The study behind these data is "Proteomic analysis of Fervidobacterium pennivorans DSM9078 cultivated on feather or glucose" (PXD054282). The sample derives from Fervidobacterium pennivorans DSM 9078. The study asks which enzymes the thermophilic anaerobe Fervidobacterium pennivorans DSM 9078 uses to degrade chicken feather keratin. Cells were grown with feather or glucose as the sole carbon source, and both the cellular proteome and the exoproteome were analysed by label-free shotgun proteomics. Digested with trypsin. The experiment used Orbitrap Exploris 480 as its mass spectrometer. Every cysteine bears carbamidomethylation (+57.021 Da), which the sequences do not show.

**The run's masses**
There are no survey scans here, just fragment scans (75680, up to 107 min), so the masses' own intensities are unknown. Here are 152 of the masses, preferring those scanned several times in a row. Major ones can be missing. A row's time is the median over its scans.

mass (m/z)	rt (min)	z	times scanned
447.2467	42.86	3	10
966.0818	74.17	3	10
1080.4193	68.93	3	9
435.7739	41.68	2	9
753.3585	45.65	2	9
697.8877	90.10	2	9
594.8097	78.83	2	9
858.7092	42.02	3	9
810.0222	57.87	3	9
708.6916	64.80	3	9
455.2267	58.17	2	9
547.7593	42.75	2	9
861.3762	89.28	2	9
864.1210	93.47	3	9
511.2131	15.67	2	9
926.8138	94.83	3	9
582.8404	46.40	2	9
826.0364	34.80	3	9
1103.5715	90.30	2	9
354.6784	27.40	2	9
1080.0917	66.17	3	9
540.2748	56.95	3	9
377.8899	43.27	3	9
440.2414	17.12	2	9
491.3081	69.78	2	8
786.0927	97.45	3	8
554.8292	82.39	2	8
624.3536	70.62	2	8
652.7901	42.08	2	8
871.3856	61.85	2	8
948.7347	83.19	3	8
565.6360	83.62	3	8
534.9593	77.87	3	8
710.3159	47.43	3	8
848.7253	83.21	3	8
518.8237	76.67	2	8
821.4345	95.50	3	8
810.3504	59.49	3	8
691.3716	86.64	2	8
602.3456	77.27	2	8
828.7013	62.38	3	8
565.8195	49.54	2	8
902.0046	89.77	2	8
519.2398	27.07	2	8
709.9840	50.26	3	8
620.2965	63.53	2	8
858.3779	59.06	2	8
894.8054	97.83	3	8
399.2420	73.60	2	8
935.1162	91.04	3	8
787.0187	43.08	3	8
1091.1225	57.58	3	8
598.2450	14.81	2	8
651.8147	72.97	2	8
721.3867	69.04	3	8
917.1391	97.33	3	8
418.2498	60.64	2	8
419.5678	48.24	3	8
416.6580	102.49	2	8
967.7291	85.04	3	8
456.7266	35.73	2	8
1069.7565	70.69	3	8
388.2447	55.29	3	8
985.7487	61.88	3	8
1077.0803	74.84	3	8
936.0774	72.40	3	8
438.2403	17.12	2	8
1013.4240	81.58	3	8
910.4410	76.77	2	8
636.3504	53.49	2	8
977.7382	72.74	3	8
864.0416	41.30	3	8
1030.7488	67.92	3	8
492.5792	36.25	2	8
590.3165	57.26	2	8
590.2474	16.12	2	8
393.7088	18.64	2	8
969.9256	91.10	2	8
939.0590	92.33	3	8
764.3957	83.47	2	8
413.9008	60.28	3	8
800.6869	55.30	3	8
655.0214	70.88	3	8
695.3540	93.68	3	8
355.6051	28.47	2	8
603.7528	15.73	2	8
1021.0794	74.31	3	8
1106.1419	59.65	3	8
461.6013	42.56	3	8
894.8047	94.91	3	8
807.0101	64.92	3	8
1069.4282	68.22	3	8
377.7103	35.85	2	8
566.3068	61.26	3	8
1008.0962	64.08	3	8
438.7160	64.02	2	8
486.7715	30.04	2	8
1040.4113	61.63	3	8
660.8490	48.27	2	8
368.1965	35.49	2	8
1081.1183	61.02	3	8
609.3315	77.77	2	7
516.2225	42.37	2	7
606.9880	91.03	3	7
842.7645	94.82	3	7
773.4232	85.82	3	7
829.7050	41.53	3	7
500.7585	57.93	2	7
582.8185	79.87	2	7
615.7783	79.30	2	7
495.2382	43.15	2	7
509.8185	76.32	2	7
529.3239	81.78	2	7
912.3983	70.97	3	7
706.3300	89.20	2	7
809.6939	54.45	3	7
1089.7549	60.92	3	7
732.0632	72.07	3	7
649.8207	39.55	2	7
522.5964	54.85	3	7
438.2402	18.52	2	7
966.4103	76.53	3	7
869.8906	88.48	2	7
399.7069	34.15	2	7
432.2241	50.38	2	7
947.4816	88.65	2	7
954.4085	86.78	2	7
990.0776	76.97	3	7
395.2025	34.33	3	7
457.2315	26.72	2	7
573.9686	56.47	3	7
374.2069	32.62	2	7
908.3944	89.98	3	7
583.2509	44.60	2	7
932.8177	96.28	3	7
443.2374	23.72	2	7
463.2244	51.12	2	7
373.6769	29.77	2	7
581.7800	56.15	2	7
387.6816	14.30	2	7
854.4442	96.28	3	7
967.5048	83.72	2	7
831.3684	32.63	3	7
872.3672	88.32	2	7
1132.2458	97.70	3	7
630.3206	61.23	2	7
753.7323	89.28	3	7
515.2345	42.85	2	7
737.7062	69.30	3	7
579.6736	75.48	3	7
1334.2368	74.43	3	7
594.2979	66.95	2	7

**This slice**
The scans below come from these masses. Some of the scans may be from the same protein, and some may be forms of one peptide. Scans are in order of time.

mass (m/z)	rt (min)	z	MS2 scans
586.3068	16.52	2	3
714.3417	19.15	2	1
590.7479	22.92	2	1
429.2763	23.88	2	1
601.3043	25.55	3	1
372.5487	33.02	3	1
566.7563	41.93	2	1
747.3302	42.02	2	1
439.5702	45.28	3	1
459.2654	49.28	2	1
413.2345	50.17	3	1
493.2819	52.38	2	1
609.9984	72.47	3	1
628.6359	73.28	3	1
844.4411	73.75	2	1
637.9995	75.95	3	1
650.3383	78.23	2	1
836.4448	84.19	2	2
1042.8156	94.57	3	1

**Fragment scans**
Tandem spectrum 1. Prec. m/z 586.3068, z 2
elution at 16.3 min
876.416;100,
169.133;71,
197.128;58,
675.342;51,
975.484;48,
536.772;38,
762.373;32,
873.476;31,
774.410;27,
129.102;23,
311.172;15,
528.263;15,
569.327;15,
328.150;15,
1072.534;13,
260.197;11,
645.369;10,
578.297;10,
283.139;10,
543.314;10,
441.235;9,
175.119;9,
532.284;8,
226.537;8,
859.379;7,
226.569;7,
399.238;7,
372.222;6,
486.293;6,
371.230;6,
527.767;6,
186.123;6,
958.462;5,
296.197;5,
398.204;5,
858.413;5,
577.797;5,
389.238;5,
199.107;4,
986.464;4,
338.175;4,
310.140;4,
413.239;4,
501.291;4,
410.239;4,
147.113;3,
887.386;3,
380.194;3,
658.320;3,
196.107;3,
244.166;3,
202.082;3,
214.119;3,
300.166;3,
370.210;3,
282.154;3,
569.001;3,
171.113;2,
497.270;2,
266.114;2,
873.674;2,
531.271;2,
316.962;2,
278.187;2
Proposed peptide: VPVNSPSQSTR - very strong
Fragment matches: y8+ = 876.416; a2+ = 169.133; b2+ = 197.128; y6+ = 675.342; y9+ = 975.484; y10++ = 536.772; y7+ = 762.373; int PVN = 311.172; y10-NH3++ = 528.263; y10+ = 1072.534; y1+ = 175.119; y10-H2O++ = 527.767; int VN-CO = 186.123; y9-NH3+ = 958.462; b3+ = 296.197; int PVNS = 398.204; y8-H2O+ = 858.413; precursor-NH3++ = 577.797; y6++ = 338.175; b4+ = 410.239; y6-NH3+ = 658.320; int NS = 202.082; int VN = 214.119; b5+ = 497.270; b3-H2O+ = 278.187

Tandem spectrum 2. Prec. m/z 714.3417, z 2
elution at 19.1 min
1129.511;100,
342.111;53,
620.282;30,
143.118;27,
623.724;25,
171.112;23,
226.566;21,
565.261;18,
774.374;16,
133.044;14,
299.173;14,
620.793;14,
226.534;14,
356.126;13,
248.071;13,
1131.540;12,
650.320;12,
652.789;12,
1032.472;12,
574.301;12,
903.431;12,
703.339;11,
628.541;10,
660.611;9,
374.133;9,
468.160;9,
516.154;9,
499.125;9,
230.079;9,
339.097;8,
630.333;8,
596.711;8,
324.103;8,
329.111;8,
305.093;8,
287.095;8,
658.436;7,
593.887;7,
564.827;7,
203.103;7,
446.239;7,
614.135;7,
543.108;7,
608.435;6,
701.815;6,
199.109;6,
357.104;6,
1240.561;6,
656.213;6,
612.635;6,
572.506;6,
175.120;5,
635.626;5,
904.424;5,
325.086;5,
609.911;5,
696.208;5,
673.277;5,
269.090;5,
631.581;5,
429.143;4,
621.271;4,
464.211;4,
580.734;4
Proposed peptide: AVQPEEAEQSRPS - very strong
Fragment matches: y10+ = 1129.511; y11-H2O++ = 620.282; a2+ = 143.118; b2+ = 171.112; y10++ = 565.261; y7+ = 774.374; b3+ = 299.173; y9+ = 1032.472; y5+ = 574.301; y8+ = 903.431; y6+ = 703.339; y2+ = 203.103; y4+ = 446.239; y11-NH3+ = 1240.561

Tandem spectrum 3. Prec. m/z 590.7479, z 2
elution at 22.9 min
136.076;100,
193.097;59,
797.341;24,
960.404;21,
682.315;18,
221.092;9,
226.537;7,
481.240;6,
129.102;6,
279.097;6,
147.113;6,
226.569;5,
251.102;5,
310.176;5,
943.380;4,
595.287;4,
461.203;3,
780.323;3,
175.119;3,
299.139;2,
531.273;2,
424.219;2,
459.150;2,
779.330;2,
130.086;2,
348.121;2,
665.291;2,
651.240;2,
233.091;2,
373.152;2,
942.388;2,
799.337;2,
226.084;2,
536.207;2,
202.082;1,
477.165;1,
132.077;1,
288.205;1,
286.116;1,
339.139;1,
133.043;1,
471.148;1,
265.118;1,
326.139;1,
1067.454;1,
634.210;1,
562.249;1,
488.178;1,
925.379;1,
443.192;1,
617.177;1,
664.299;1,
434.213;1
Proposed peptide: GYYDSNGNYK - very strong
Fragment matches: immonium Y = 136.076; a2+ = 193.097; y7+ = 797.341; y8+ = 960.404; y6+ = 682.315; b2+ = 221.092; y4+ = 481.240; y1-H2O+ = 129.102; int YD = 279.097; y1+ = 147.113; int YD-CO = 251.102; y2+ = 310.176; y8-NH3+ = 943.380; y5+ = 595.287; y7-NH3+ = 780.323; y3+ = 424.219; y7-H2O+ = 779.330; y1-NH3+ = 130.086; y6-NH3+ = 665.291; y8-H2O+ = 942.388; int SN = 202.082; int NGN = 286.116; y6-H2O+ = 664.299

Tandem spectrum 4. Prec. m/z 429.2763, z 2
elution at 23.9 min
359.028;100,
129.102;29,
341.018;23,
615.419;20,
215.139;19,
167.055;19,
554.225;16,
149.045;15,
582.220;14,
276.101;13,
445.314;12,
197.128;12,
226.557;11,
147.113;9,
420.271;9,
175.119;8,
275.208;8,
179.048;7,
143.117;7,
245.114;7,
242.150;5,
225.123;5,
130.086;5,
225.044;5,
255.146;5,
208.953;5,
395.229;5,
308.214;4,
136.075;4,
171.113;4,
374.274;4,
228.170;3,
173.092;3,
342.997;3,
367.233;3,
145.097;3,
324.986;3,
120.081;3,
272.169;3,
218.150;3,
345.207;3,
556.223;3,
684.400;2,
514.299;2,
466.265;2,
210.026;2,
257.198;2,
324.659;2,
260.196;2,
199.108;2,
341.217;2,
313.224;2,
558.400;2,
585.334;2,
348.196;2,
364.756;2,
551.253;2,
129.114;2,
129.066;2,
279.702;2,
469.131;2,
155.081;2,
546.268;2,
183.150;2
Proposed peptide: ELGLAVKK - very strong
Fragment matches: y1-H2O+ = 129.102; y6+ = 615.419; a2+ = 215.139; y4+ = 445.314; y1+ = 147.113; precursor-H2O++ = 420.271; y2+ = 275.208; int GLA = 242.150; b2-H2O+ = 225.123; y1-NH3+ = 130.086; b4-H2O+ = 395.229; y6++ = 308.214; y3+ = 374.274; b5-H2O+ = 466.265; y2-H2O+ = 257.198; int GLAV = 341.217; y5+ = 558.400; y7++ = 364.756; y5++ = 279.702

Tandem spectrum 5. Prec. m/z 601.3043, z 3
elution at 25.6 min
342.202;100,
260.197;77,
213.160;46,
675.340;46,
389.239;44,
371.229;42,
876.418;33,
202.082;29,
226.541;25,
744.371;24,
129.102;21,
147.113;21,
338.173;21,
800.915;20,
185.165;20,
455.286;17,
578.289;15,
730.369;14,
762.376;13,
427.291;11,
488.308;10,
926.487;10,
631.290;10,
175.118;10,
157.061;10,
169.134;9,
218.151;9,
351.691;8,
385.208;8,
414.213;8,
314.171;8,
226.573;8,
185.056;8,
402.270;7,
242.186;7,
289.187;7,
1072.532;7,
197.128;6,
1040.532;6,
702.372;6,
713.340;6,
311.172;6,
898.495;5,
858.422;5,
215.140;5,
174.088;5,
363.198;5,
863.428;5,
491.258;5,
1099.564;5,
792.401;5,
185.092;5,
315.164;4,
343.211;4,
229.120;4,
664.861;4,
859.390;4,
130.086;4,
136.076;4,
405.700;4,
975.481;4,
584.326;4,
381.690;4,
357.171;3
Against scan 1, the neutral mass is about 630.29 Da heavier. Shared peaks include that scan's y1+, y6+, y6++, y7+, y8+, y9+ and y10+. Moved by the same mass: that scan's b3+ to 926.487 (b8+ here), b4+ to 1040.532 (b9+ here).
Proposed peptide: SNLCRVPVNSPSQSTR - very strong
Fragment matches: y6+ = 675.340; y8+ = 876.418; b2+ = 202.082; y13++ = 744.371; y6++ = 338.173; y14++ = 800.915; y5+ = 578.289; b6+ = 730.369; y7+ = 762.376; b8+ = 926.487; b5+ = 631.290; y1+ = 175.118; b7++ = 414.213; b2-NH3+ = 185.056; y10+ = 1072.532; b9+ = 1040.532; a6+ = 702.372; b6-NH3+ = 713.340; int PVN = 311.172; a8+ = 898.495; a2+ = 174.088; y3+ = 363.198; y4+ = 491.258; y14-NH3++ = 792.401; b3+ = 315.164; y8-NH3+ = 859.390; b7-NH3++ = 405.700; y9+ = 975.481; y7++ = 381.690; b6-NH3++ = 357.171

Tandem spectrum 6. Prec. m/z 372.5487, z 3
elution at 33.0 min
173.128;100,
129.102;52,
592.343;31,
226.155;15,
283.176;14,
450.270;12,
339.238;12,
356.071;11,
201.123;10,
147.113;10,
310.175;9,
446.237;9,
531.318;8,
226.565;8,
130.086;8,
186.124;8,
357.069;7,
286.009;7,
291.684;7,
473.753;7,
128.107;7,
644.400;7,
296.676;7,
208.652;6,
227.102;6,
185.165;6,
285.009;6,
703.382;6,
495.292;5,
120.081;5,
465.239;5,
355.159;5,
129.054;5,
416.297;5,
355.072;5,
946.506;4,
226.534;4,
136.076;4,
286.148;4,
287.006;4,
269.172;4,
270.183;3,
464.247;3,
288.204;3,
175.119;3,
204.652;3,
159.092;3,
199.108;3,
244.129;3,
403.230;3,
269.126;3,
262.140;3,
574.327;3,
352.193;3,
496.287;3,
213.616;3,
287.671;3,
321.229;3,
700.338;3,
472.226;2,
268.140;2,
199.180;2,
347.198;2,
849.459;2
Proposed peptide: ERWLDLRK - strong
Fragment matches: y1-H2O+ = 129.102; y1+ = 147.113; y4+ = 531.318; y1-NH3+ = 130.086; y5+ = 644.400; y3++ = 208.652; y3+ = 416.297; b2+ = 286.148; immonium W = 159.092; b2-NH3+ = 269.126; b5+ = 700.338; b3+ = 472.226; b2-H2O+ = 268.140

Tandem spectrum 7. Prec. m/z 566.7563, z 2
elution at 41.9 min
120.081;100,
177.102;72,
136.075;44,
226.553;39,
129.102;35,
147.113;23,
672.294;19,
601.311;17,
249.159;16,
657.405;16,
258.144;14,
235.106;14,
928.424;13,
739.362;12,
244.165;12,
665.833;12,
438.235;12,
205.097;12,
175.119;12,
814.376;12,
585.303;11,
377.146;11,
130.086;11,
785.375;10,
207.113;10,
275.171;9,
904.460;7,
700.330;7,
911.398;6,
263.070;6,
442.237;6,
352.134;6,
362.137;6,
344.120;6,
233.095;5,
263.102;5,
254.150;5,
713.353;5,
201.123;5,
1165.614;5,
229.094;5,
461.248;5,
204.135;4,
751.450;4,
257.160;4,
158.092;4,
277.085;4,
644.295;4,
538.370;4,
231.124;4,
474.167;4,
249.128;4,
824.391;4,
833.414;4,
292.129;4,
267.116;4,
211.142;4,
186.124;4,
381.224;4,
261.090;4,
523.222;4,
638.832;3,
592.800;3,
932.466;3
Proposed peptide: GFNNDFYQK - very strong
Fragment matches: immonium F = 120.081; a2+ = 177.102; immonium Y = 136.075; y1-H2O+ = 129.102; y1+ = 147.113; y2-NH3+ = 258.144; int DF-CO = 235.106; y7+ = 928.424; y3+ = 438.235; b2+ = 205.097; y6+ = 814.376; y4+ = 585.303; int NDF = 377.146; y1-NH3+ = 130.086; y2+ = 275.171; y5+ = 700.330; y7-NH3+ = 911.398; int NND = 344.120; int DF = 263.102; int NN = 229.094; y2-H2O+ = 257.160; int YQ = 292.129

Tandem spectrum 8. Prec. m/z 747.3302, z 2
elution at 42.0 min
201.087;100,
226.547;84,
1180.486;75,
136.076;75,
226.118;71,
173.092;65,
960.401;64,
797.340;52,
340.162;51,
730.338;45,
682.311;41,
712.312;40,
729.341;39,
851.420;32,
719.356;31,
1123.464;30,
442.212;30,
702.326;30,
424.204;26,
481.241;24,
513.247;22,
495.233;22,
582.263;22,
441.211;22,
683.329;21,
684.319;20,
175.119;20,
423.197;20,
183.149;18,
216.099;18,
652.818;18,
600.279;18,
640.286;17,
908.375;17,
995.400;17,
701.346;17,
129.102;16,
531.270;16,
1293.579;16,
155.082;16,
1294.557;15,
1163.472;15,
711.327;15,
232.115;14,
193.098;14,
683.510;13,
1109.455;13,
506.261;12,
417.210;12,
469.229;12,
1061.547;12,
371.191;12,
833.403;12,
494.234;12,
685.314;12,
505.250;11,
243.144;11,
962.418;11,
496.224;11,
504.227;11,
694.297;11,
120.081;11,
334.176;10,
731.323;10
Against scan 3, this peptide measures about 313.16 Da heavier. The peaks in common include scan 3's y4+, y6+, y7+ and y8+.
Proposed peptide: AELGYYDSNGNYK - very strong
Fragment matches: b2+ = 201.087; y10+ = 1180.486; immonium Y = 136.076; a2+ = 173.092; y8+ = 960.401; y7+ = 797.340; y6+ = 682.311; y9+ = 1123.464; y4+ = 481.241; b9-H2O+ = 995.400; y1-H2O+ = 129.102; y11+ = 1293.579; b4+ = 371.191; int LGY = 334.176

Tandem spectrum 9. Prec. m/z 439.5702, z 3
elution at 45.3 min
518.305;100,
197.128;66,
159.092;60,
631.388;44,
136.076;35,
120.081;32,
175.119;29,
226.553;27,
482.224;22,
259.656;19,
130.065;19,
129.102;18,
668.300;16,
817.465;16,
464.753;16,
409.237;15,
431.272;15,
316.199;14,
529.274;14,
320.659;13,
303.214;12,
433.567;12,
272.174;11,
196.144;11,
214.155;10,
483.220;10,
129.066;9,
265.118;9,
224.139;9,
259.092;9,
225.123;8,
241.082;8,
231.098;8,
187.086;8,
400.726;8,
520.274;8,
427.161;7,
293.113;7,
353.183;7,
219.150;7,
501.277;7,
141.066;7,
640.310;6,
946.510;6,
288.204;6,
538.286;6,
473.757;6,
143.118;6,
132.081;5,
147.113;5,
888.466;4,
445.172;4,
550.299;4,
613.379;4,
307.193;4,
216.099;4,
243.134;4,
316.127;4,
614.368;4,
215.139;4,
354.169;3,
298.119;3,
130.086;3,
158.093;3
Proposed peptide: QLEEWLSQKR - very strong
Fragment matches: y4+ = 518.305; immonium W = 159.092; y5+ = 631.388; y1+ = 175.119; b4-H2O+ = 482.224; y4++ = 259.656; b5-H2O+ = 668.300; y6+ = 817.465; y7-H2O++ = 464.753; y6++ = 409.237; y3+ = 431.272; y5++ = 316.199; y8-H2O++ = 529.274; y2+ = 303.214; precursor-H2O+++ = 433.567; a2+ = 214.155; b2-H2O+ = 224.139; int EE = 259.092; b2-NH3+ = 225.123; int EE-H2O = 241.082; int EE-CO = 231.098; y6-NH3++ = 400.726; int EEW-H2O = 427.161; b3-H2O+ = 353.183; y4-NH3+ = 501.277; y7+ = 946.510; y7++ = 473.757; int EEW = 445.172; y5-H2O+ = 613.379; y5-H2O++ = 307.193; int SQ = 216.099; int LE = 243.134; int EW = 316.127; y5-NH3+ = 614.368; int LE-CO = 215.139; b3-NH3+ = 354.169; int EW-H2O = 298.119; y1-NH3+ = 158.093

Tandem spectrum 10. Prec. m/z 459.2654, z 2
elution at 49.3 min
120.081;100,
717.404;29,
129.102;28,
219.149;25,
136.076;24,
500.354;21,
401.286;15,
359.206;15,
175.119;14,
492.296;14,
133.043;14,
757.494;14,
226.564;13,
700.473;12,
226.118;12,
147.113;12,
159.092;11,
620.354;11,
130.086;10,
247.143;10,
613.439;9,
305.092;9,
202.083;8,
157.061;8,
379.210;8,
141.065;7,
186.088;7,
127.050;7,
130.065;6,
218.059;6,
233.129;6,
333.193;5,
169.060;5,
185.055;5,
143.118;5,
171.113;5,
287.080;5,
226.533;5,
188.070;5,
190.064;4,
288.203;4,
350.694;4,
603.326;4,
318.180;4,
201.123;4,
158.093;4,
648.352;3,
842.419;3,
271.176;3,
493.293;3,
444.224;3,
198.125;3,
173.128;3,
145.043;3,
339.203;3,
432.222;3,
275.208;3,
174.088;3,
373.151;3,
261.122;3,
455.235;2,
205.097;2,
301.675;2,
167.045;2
Proposed peptide: CGSLVIIR - very strong
Fragment matches: y4+ = 500.354; y3+ = 401.286; y1+ = 175.119; a1+ = 133.043; y7+ = 757.494; y6+ = 700.473; y5+ = 613.439; b3+ = 305.092; b2+ = 218.059; b3-H2O+ = 287.080; a2+ = 190.064; y2+ = 288.203; y1-NH3+ = 158.093; y2-NH3+ = 271.176

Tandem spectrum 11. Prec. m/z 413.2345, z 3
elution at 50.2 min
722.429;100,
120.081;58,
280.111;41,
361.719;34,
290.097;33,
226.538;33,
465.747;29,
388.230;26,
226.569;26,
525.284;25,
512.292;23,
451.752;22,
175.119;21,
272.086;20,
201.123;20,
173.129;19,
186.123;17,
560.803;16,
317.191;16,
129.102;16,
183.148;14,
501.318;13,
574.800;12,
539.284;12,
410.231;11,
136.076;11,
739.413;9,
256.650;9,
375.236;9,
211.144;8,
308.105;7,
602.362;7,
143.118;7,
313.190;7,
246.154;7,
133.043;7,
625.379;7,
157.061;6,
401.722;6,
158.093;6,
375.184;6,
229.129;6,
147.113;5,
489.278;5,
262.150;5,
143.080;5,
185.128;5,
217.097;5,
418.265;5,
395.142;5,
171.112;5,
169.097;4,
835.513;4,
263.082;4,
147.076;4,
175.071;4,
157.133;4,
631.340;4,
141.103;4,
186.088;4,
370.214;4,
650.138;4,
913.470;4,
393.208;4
Proposed peptide: ISSDIPLHLSR - very strong
Fragment matches: y6+ = 722.429; y6++ = 361.719; int SSD = 290.097; y4+ = 512.292; y1+ = 175.119; int SSD-H2O = 272.086; b2+ = 201.123; a2+ = 173.129; y4++ = 256.650; y3+ = 375.236; y5++ = 313.190; y5+ = 625.379; y1-NH3+ = 158.093; y2+ = 262.150; y7++ = 418.265; y7+ = 835.513

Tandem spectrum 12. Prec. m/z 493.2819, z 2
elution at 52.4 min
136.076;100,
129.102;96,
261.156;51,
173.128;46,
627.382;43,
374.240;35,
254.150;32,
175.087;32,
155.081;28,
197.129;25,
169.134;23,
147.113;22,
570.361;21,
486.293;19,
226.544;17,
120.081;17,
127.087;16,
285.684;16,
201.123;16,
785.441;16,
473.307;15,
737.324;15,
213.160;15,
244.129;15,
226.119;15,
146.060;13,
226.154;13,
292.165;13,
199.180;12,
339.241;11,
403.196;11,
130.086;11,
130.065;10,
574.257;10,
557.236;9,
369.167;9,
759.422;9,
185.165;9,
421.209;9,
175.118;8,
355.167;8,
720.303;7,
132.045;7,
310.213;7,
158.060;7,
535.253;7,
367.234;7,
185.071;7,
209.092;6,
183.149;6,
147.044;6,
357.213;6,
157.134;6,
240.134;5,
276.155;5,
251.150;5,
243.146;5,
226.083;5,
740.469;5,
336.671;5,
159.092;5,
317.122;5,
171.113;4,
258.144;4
Proposed peptide: SIALDPIEK - very strong
Fragment matches: y1-H2O+ = 129.102; a2+ = 173.128; b3-H2O+ = 254.150; y1+ = 147.113; y4+ = 486.293; b2+ = 201.123; y7+ = 785.441; y1-NH3+ = 130.086; b4-H2O+ = 367.234; y2+ = 276.155; y2-H2O+ = 258.144

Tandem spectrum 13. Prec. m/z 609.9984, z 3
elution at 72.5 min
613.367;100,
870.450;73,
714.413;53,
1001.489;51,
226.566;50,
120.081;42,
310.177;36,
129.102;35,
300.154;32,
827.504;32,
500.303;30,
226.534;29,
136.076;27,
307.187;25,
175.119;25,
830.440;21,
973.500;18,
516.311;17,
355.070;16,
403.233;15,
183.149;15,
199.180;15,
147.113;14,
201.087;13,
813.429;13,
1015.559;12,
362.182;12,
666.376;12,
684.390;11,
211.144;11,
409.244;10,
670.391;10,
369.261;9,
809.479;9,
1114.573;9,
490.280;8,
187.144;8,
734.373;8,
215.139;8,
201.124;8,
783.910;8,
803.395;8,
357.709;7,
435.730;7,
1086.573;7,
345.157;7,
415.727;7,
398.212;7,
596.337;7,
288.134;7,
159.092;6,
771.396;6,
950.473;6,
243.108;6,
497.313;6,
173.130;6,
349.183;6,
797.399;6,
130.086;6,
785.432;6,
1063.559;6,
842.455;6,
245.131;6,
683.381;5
Proposed peptide: RIVMPSEGMLTPIVER - very strong
Fragment matches: y5+ = 613.367; b8+ = 870.450; y6+ = 714.413; b9+ = 1001.489; y7+ = 827.504; b4+ = 500.303; y5++ = 307.187; y1+ = 175.119; a9+ = 973.500; y4+ = 516.311; y3+ = 403.233; int PI-CO = 183.149; b7+ = 813.429; y9+ = 1015.559; b6-H2O+ = 666.376; b6+ = 684.390; int PI = 211.144; b3+ = 369.261; b10+ = 1114.573; int LT-CO = 187.144; int LT = 215.139; y6++ = 357.709; b8++ = 435.730; a10+ = 1086.573; b7-H2O++ = 398.212; y5-NH3+ = 596.337; y14-NH3++ = 771.396; a7+ = 785.432; a8+ = 842.455; int ML = 245.131

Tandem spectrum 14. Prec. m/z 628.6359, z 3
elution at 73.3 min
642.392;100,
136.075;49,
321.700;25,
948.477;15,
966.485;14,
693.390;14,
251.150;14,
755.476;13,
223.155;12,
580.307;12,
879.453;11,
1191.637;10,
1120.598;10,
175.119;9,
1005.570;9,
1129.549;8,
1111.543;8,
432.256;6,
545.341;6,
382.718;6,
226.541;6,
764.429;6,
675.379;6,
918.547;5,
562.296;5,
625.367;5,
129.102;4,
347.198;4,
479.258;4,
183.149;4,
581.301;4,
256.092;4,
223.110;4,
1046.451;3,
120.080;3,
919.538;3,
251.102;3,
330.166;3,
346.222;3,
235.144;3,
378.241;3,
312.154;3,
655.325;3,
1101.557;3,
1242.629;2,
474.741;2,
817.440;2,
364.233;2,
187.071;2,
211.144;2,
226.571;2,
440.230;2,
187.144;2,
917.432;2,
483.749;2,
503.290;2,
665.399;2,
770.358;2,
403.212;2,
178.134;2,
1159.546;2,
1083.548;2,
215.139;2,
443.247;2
Proposed peptide: VYDVTFIEFDGTNAHR - strong
Fragment matches: immonium Y = 136.075; y1+ = 175.119; y9+ = 1046.451; immonium F = 120.080; a2+ = 235.144; y6+ = 655.325; y8+ = 917.432; y7+ = 770.358; y10+ = 1159.546
Probable co-eluting peptide: HLLDTIADSYIPLKER [z=3] - b2+ = 251.150; b3+ = 364.233; y3+ = 432.256; b4+ = 479.258; y4+ = 545.341; b5+ = 580.307; y5+ = 642.392; b6+ = 693.390; y6+ = 755.476; b7+ = 764.429; b8+ = 879.453; b9+ = 966.485; y8+ = 1005.570; y9+ = 1120.598; b10+ = 1129.549; y10+ = 1191.637; b11+ = 1242.629

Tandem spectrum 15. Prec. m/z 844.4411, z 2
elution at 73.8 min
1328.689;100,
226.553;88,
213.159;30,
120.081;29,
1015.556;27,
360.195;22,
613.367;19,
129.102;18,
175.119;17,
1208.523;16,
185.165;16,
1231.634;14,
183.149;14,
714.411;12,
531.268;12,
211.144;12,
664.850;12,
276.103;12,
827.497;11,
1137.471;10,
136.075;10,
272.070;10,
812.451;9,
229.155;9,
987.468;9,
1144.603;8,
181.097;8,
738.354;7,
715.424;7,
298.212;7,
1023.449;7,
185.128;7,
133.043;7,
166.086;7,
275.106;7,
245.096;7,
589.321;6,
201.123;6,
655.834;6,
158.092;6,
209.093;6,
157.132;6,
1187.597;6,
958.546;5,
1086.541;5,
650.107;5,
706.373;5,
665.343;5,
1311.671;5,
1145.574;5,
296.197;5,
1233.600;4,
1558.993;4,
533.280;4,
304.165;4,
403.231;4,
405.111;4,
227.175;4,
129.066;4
Relative to scan 13, this peptide measures about 140.11 Da lighter. The peaks in common include scan 13's y1+, y3+, y5+, y6+, y7+ and y9+. Moved by the same mass: scan 13's b4+ to 360.195 (b3+ here).
Proposed peptide: IVM(+15.99)PSEGMLTPIVER - very strong
Fragment matches: y12+ = 1328.689; b2+ = 213.159; y9+ = 1015.556; b3+ = 360.195; y5+ = 613.367; y1+ = 175.119; a2+ = 185.165; y11+ = 1231.634; int PI-CO = 183.149; y6+ = 714.411; int PI = 211.144; y12++ = 664.850; y7+ = 827.497; y10+ = 1144.603; y13++ = 738.354; int M(+15.99)P = 245.096; y12-H2O++ = 655.834; y1-NH3+ = 158.092; y8+ = 958.546; y12-NH3+ = 1311.671; b3-CH4SO+ = 296.197; y2+ = 304.165; y3+ = 403.231

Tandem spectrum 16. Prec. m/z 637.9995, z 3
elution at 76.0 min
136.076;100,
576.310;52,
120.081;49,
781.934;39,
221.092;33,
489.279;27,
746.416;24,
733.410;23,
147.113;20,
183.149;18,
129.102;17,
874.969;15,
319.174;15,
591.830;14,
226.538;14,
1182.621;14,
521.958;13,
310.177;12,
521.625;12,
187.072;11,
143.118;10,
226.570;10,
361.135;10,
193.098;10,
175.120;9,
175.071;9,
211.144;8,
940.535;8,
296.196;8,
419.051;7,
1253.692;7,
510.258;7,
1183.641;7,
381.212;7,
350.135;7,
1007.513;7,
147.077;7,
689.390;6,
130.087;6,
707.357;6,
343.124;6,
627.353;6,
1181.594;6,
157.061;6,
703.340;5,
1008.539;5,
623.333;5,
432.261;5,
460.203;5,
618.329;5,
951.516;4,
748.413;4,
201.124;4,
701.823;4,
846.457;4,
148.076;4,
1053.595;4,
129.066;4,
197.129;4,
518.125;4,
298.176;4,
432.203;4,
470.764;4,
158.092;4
Proposed peptide: YGEPPTRVEFLIEAYK - very strong
Fragment matches: immonium Y = 136.076; immonium F = 120.081; y13++ = 781.934; b2+ = 221.092; y12++ = 733.410; y1+ = 147.113; y1-H2O+ = 129.102; y15++ = 874.969; y13+++ M+1 = 521.958; y2+ = 310.177; y13+++ = 521.625; int GE = 187.072; a2+ = 193.098; y4+ = 510.258; y3+ = 381.212; b3+ = 350.135; y2-NH3++ = 147.077; y1-NH3+ = 130.087; y5+ = 623.333; y14++ = 846.457

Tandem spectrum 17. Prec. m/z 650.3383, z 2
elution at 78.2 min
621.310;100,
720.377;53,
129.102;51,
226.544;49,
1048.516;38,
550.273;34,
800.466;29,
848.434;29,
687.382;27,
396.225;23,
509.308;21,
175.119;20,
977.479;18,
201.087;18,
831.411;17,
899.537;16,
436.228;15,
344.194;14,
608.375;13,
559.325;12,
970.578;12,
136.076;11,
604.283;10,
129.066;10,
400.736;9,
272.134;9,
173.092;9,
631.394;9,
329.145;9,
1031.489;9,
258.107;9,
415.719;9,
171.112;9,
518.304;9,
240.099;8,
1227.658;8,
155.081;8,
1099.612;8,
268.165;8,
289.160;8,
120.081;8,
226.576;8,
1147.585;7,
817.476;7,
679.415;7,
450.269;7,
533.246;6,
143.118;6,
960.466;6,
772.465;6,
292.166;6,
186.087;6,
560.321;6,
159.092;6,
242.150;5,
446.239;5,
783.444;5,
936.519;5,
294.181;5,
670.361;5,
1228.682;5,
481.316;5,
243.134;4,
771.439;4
Compared with scan 9, the neutral mass is about 17.03 Da lighter. Shared peaks include scan 9's y1+, y4+, y5+ and y6+.
Proposed peptide: (-17.03)-QLEEWLSQKR - strong
Fragment matches: y1+ = 175.119; y5+ = 631.394; y4+ = 518.304; y6+ = 817.476; immonium W = 159.092
Probable co-eluting peptide: KYPGIQLVAEQVANFNR [z=3] - y2+ = 289.160; b2+ = 292.166; y3+ = 436.228; b4+ = 446.239; y4+ = 550.273; b5+ = 559.325; y5+ = 621.310; b6+ = 687.382; y6+ = 720.377; b7+ = 800.466; y7+ = 848.434; b8+ = 899.537; b9+ = 970.578; y8+ = 977.479; y9+ = 1048.516; b10+ = 1099.612; y10+ = 1147.585

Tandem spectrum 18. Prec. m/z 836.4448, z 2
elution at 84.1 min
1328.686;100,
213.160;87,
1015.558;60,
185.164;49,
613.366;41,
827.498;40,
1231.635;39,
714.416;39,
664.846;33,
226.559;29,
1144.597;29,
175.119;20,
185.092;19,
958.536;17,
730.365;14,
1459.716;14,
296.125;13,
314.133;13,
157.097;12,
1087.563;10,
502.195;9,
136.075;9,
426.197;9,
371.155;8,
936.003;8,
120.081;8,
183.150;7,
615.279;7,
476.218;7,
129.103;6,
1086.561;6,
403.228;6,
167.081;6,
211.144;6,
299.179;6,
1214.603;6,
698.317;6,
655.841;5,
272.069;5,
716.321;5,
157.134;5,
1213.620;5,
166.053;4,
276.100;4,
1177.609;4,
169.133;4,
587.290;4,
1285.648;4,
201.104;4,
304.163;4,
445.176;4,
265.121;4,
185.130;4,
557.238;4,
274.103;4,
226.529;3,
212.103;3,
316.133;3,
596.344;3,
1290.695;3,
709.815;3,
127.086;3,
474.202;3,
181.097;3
Compared with scan 15, this peptide measures about 15.99 Da lighter. Recurring here: scan 15's y6+, y7+, y8+, y9+, y10+, y11+, y12+ and y12++. Moved by the same mass, divided by the ion's charge: scan 15's y13++ to 730.365.
Proposed peptide: IVMPSEGMLTPIVER - very strong
Fragment matches: y12+ = 1328.686; b2+ = 213.160; y9+ = 1015.558; a2+ = 185.164; y5+ = 613.366; y7+ = 827.498; y11+ = 1231.635; y6+ = 714.416; y12++ = 664.846; y10+ = 1144.597; y1+ = 175.119; int PS = 185.092; y8+ = 958.536; y13++ = 730.365; y13+ = 1459.716; int PSE-H2O = 296.125; int PSE = 314.133; int PS-CO = 157.097; int PSEGM = 502.195; int PSEG = 371.155; int PI-CO = 183.150; int PSEGML = 615.279; y3+ = 403.228; int PS-H2O = 167.081; int PI = 211.144; y11-NH3+ = 1214.603; y12-H2O++ = 655.841; y11-H2O+ = 1213.620; y2+ = 304.163; int MPSE = 445.176; int SEG = 274.103; int MPS = 316.133; y5-NH3+ = 596.344

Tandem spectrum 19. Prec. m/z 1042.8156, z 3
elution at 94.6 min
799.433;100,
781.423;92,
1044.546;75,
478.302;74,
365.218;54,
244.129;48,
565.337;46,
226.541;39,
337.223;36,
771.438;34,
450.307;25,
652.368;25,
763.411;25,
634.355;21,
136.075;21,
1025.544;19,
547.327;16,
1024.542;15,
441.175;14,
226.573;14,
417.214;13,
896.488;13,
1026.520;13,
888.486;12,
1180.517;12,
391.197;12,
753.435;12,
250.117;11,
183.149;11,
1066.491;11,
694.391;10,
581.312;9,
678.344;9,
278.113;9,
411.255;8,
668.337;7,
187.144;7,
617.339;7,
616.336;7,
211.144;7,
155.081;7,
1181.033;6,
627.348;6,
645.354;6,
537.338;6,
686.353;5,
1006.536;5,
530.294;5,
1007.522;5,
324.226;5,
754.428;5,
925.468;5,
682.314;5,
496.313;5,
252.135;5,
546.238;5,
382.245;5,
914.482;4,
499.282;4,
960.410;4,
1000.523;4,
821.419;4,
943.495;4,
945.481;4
Proposed peptide: NYYINVPMPGAHYLAELGYYDSNGNYK - weak
Fragment matches: immonium Y = 136.075; b3+ = 441.175; y21++ = 1180.517; a2+ = 250.117; y19++ = 1066.491; b2+ = 278.113; y6+ = 682.314; y8+ = 960.410

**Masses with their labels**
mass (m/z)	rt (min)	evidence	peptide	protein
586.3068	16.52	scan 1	VPVNSPSQSTR	DUF4912 domain-containing protein (H9UCQ0)
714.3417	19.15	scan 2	AVQPEEAEQSRPS	DUF4912 domain-containing protein (H9UCQ0)
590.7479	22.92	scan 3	GYYDSNGNYK	DUF4912 domain-containing protein (H9UCQ0)
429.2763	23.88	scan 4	ELGLAVKK	DUF4912 domain-containing protein (H9UCQ0)
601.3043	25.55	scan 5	SNLCRVPVNSPSQSTR	DUF4912 domain-containing protein (H9UCQ0)
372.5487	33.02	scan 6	ERWLDLRK	DUF4912 domain-containing protein (H9UCQ0)
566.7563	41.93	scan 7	GFNNDFYQK	Pyruvate-formate lyase-activating enzyme (H9UCF5)
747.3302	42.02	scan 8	AELGYYDSNGNYK	DUF4912 domain-containing protein (H9UCQ0)
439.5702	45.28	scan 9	QLEEWLSQKR	DUF4912 domain-containing protein (H9UCQ0)
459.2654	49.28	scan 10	CGSLVIIR	Pyruvate-formate lyase-activating enzyme (H9UCF5)
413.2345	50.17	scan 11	ISSDIPLHLSR	Pyruvate-formate lyase-activating enzyme (H9UCF5)
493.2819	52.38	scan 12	SIALDPIEK	Pyruvate-formate lyase-activating enzyme (H9UCF5)
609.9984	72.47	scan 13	RIVMPSEGMLTPIVER	DUF4912 domain-containing protein (H9UCQ0)
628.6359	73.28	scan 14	VYDVTFIEFDGTNAHR	DUF4912 domain-containing protein (H9UCQ0)
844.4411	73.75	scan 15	IVM(+15.99)PSEGMLTPIVER	DUF4912 domain-containing protein (H9UCQ0)
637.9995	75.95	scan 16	YGEPPTRVEFLIEAYK	Pyruvate-formate lyase-activating enzyme (H9UCF5)
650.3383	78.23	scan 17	(-17.03)-QLEEWLSQKR	DUF4912 domain-containing protein (H9UCQ0)
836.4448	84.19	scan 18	IVMPSEGMLTPIVER	DUF4912 domain-containing protein (H9UCQ0)
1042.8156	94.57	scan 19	NYYINVPMPGAHYLAELGYYDSNGNYK (uncertain)	DUF4912 domain-containing protein (H9UCQ0), if the peptide is right

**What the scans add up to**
- Scans 1, 2, 3, 4, 5, 6, 8, 9, 13, 14, 15, 17 and 18: 11 peptides of DUF4912 domain-containing protein (Ferpe_1205, H9UCQ0). These scans cover residues 6-15, 26-33, 53-65, 132-147, 174-186, 191-214 and 217-232 of its 262 residues. Scan 19 may belong here too.
- Scans 7, 10, 11, 12 and 16: 5 peptides of Pyruvate-formate lyase-activating enzyme (Ferpe_1093, H9UCF5). These scans cover residues 68-76, 196-204, 254-264, 271-286 and 313-320 of its 347 residues.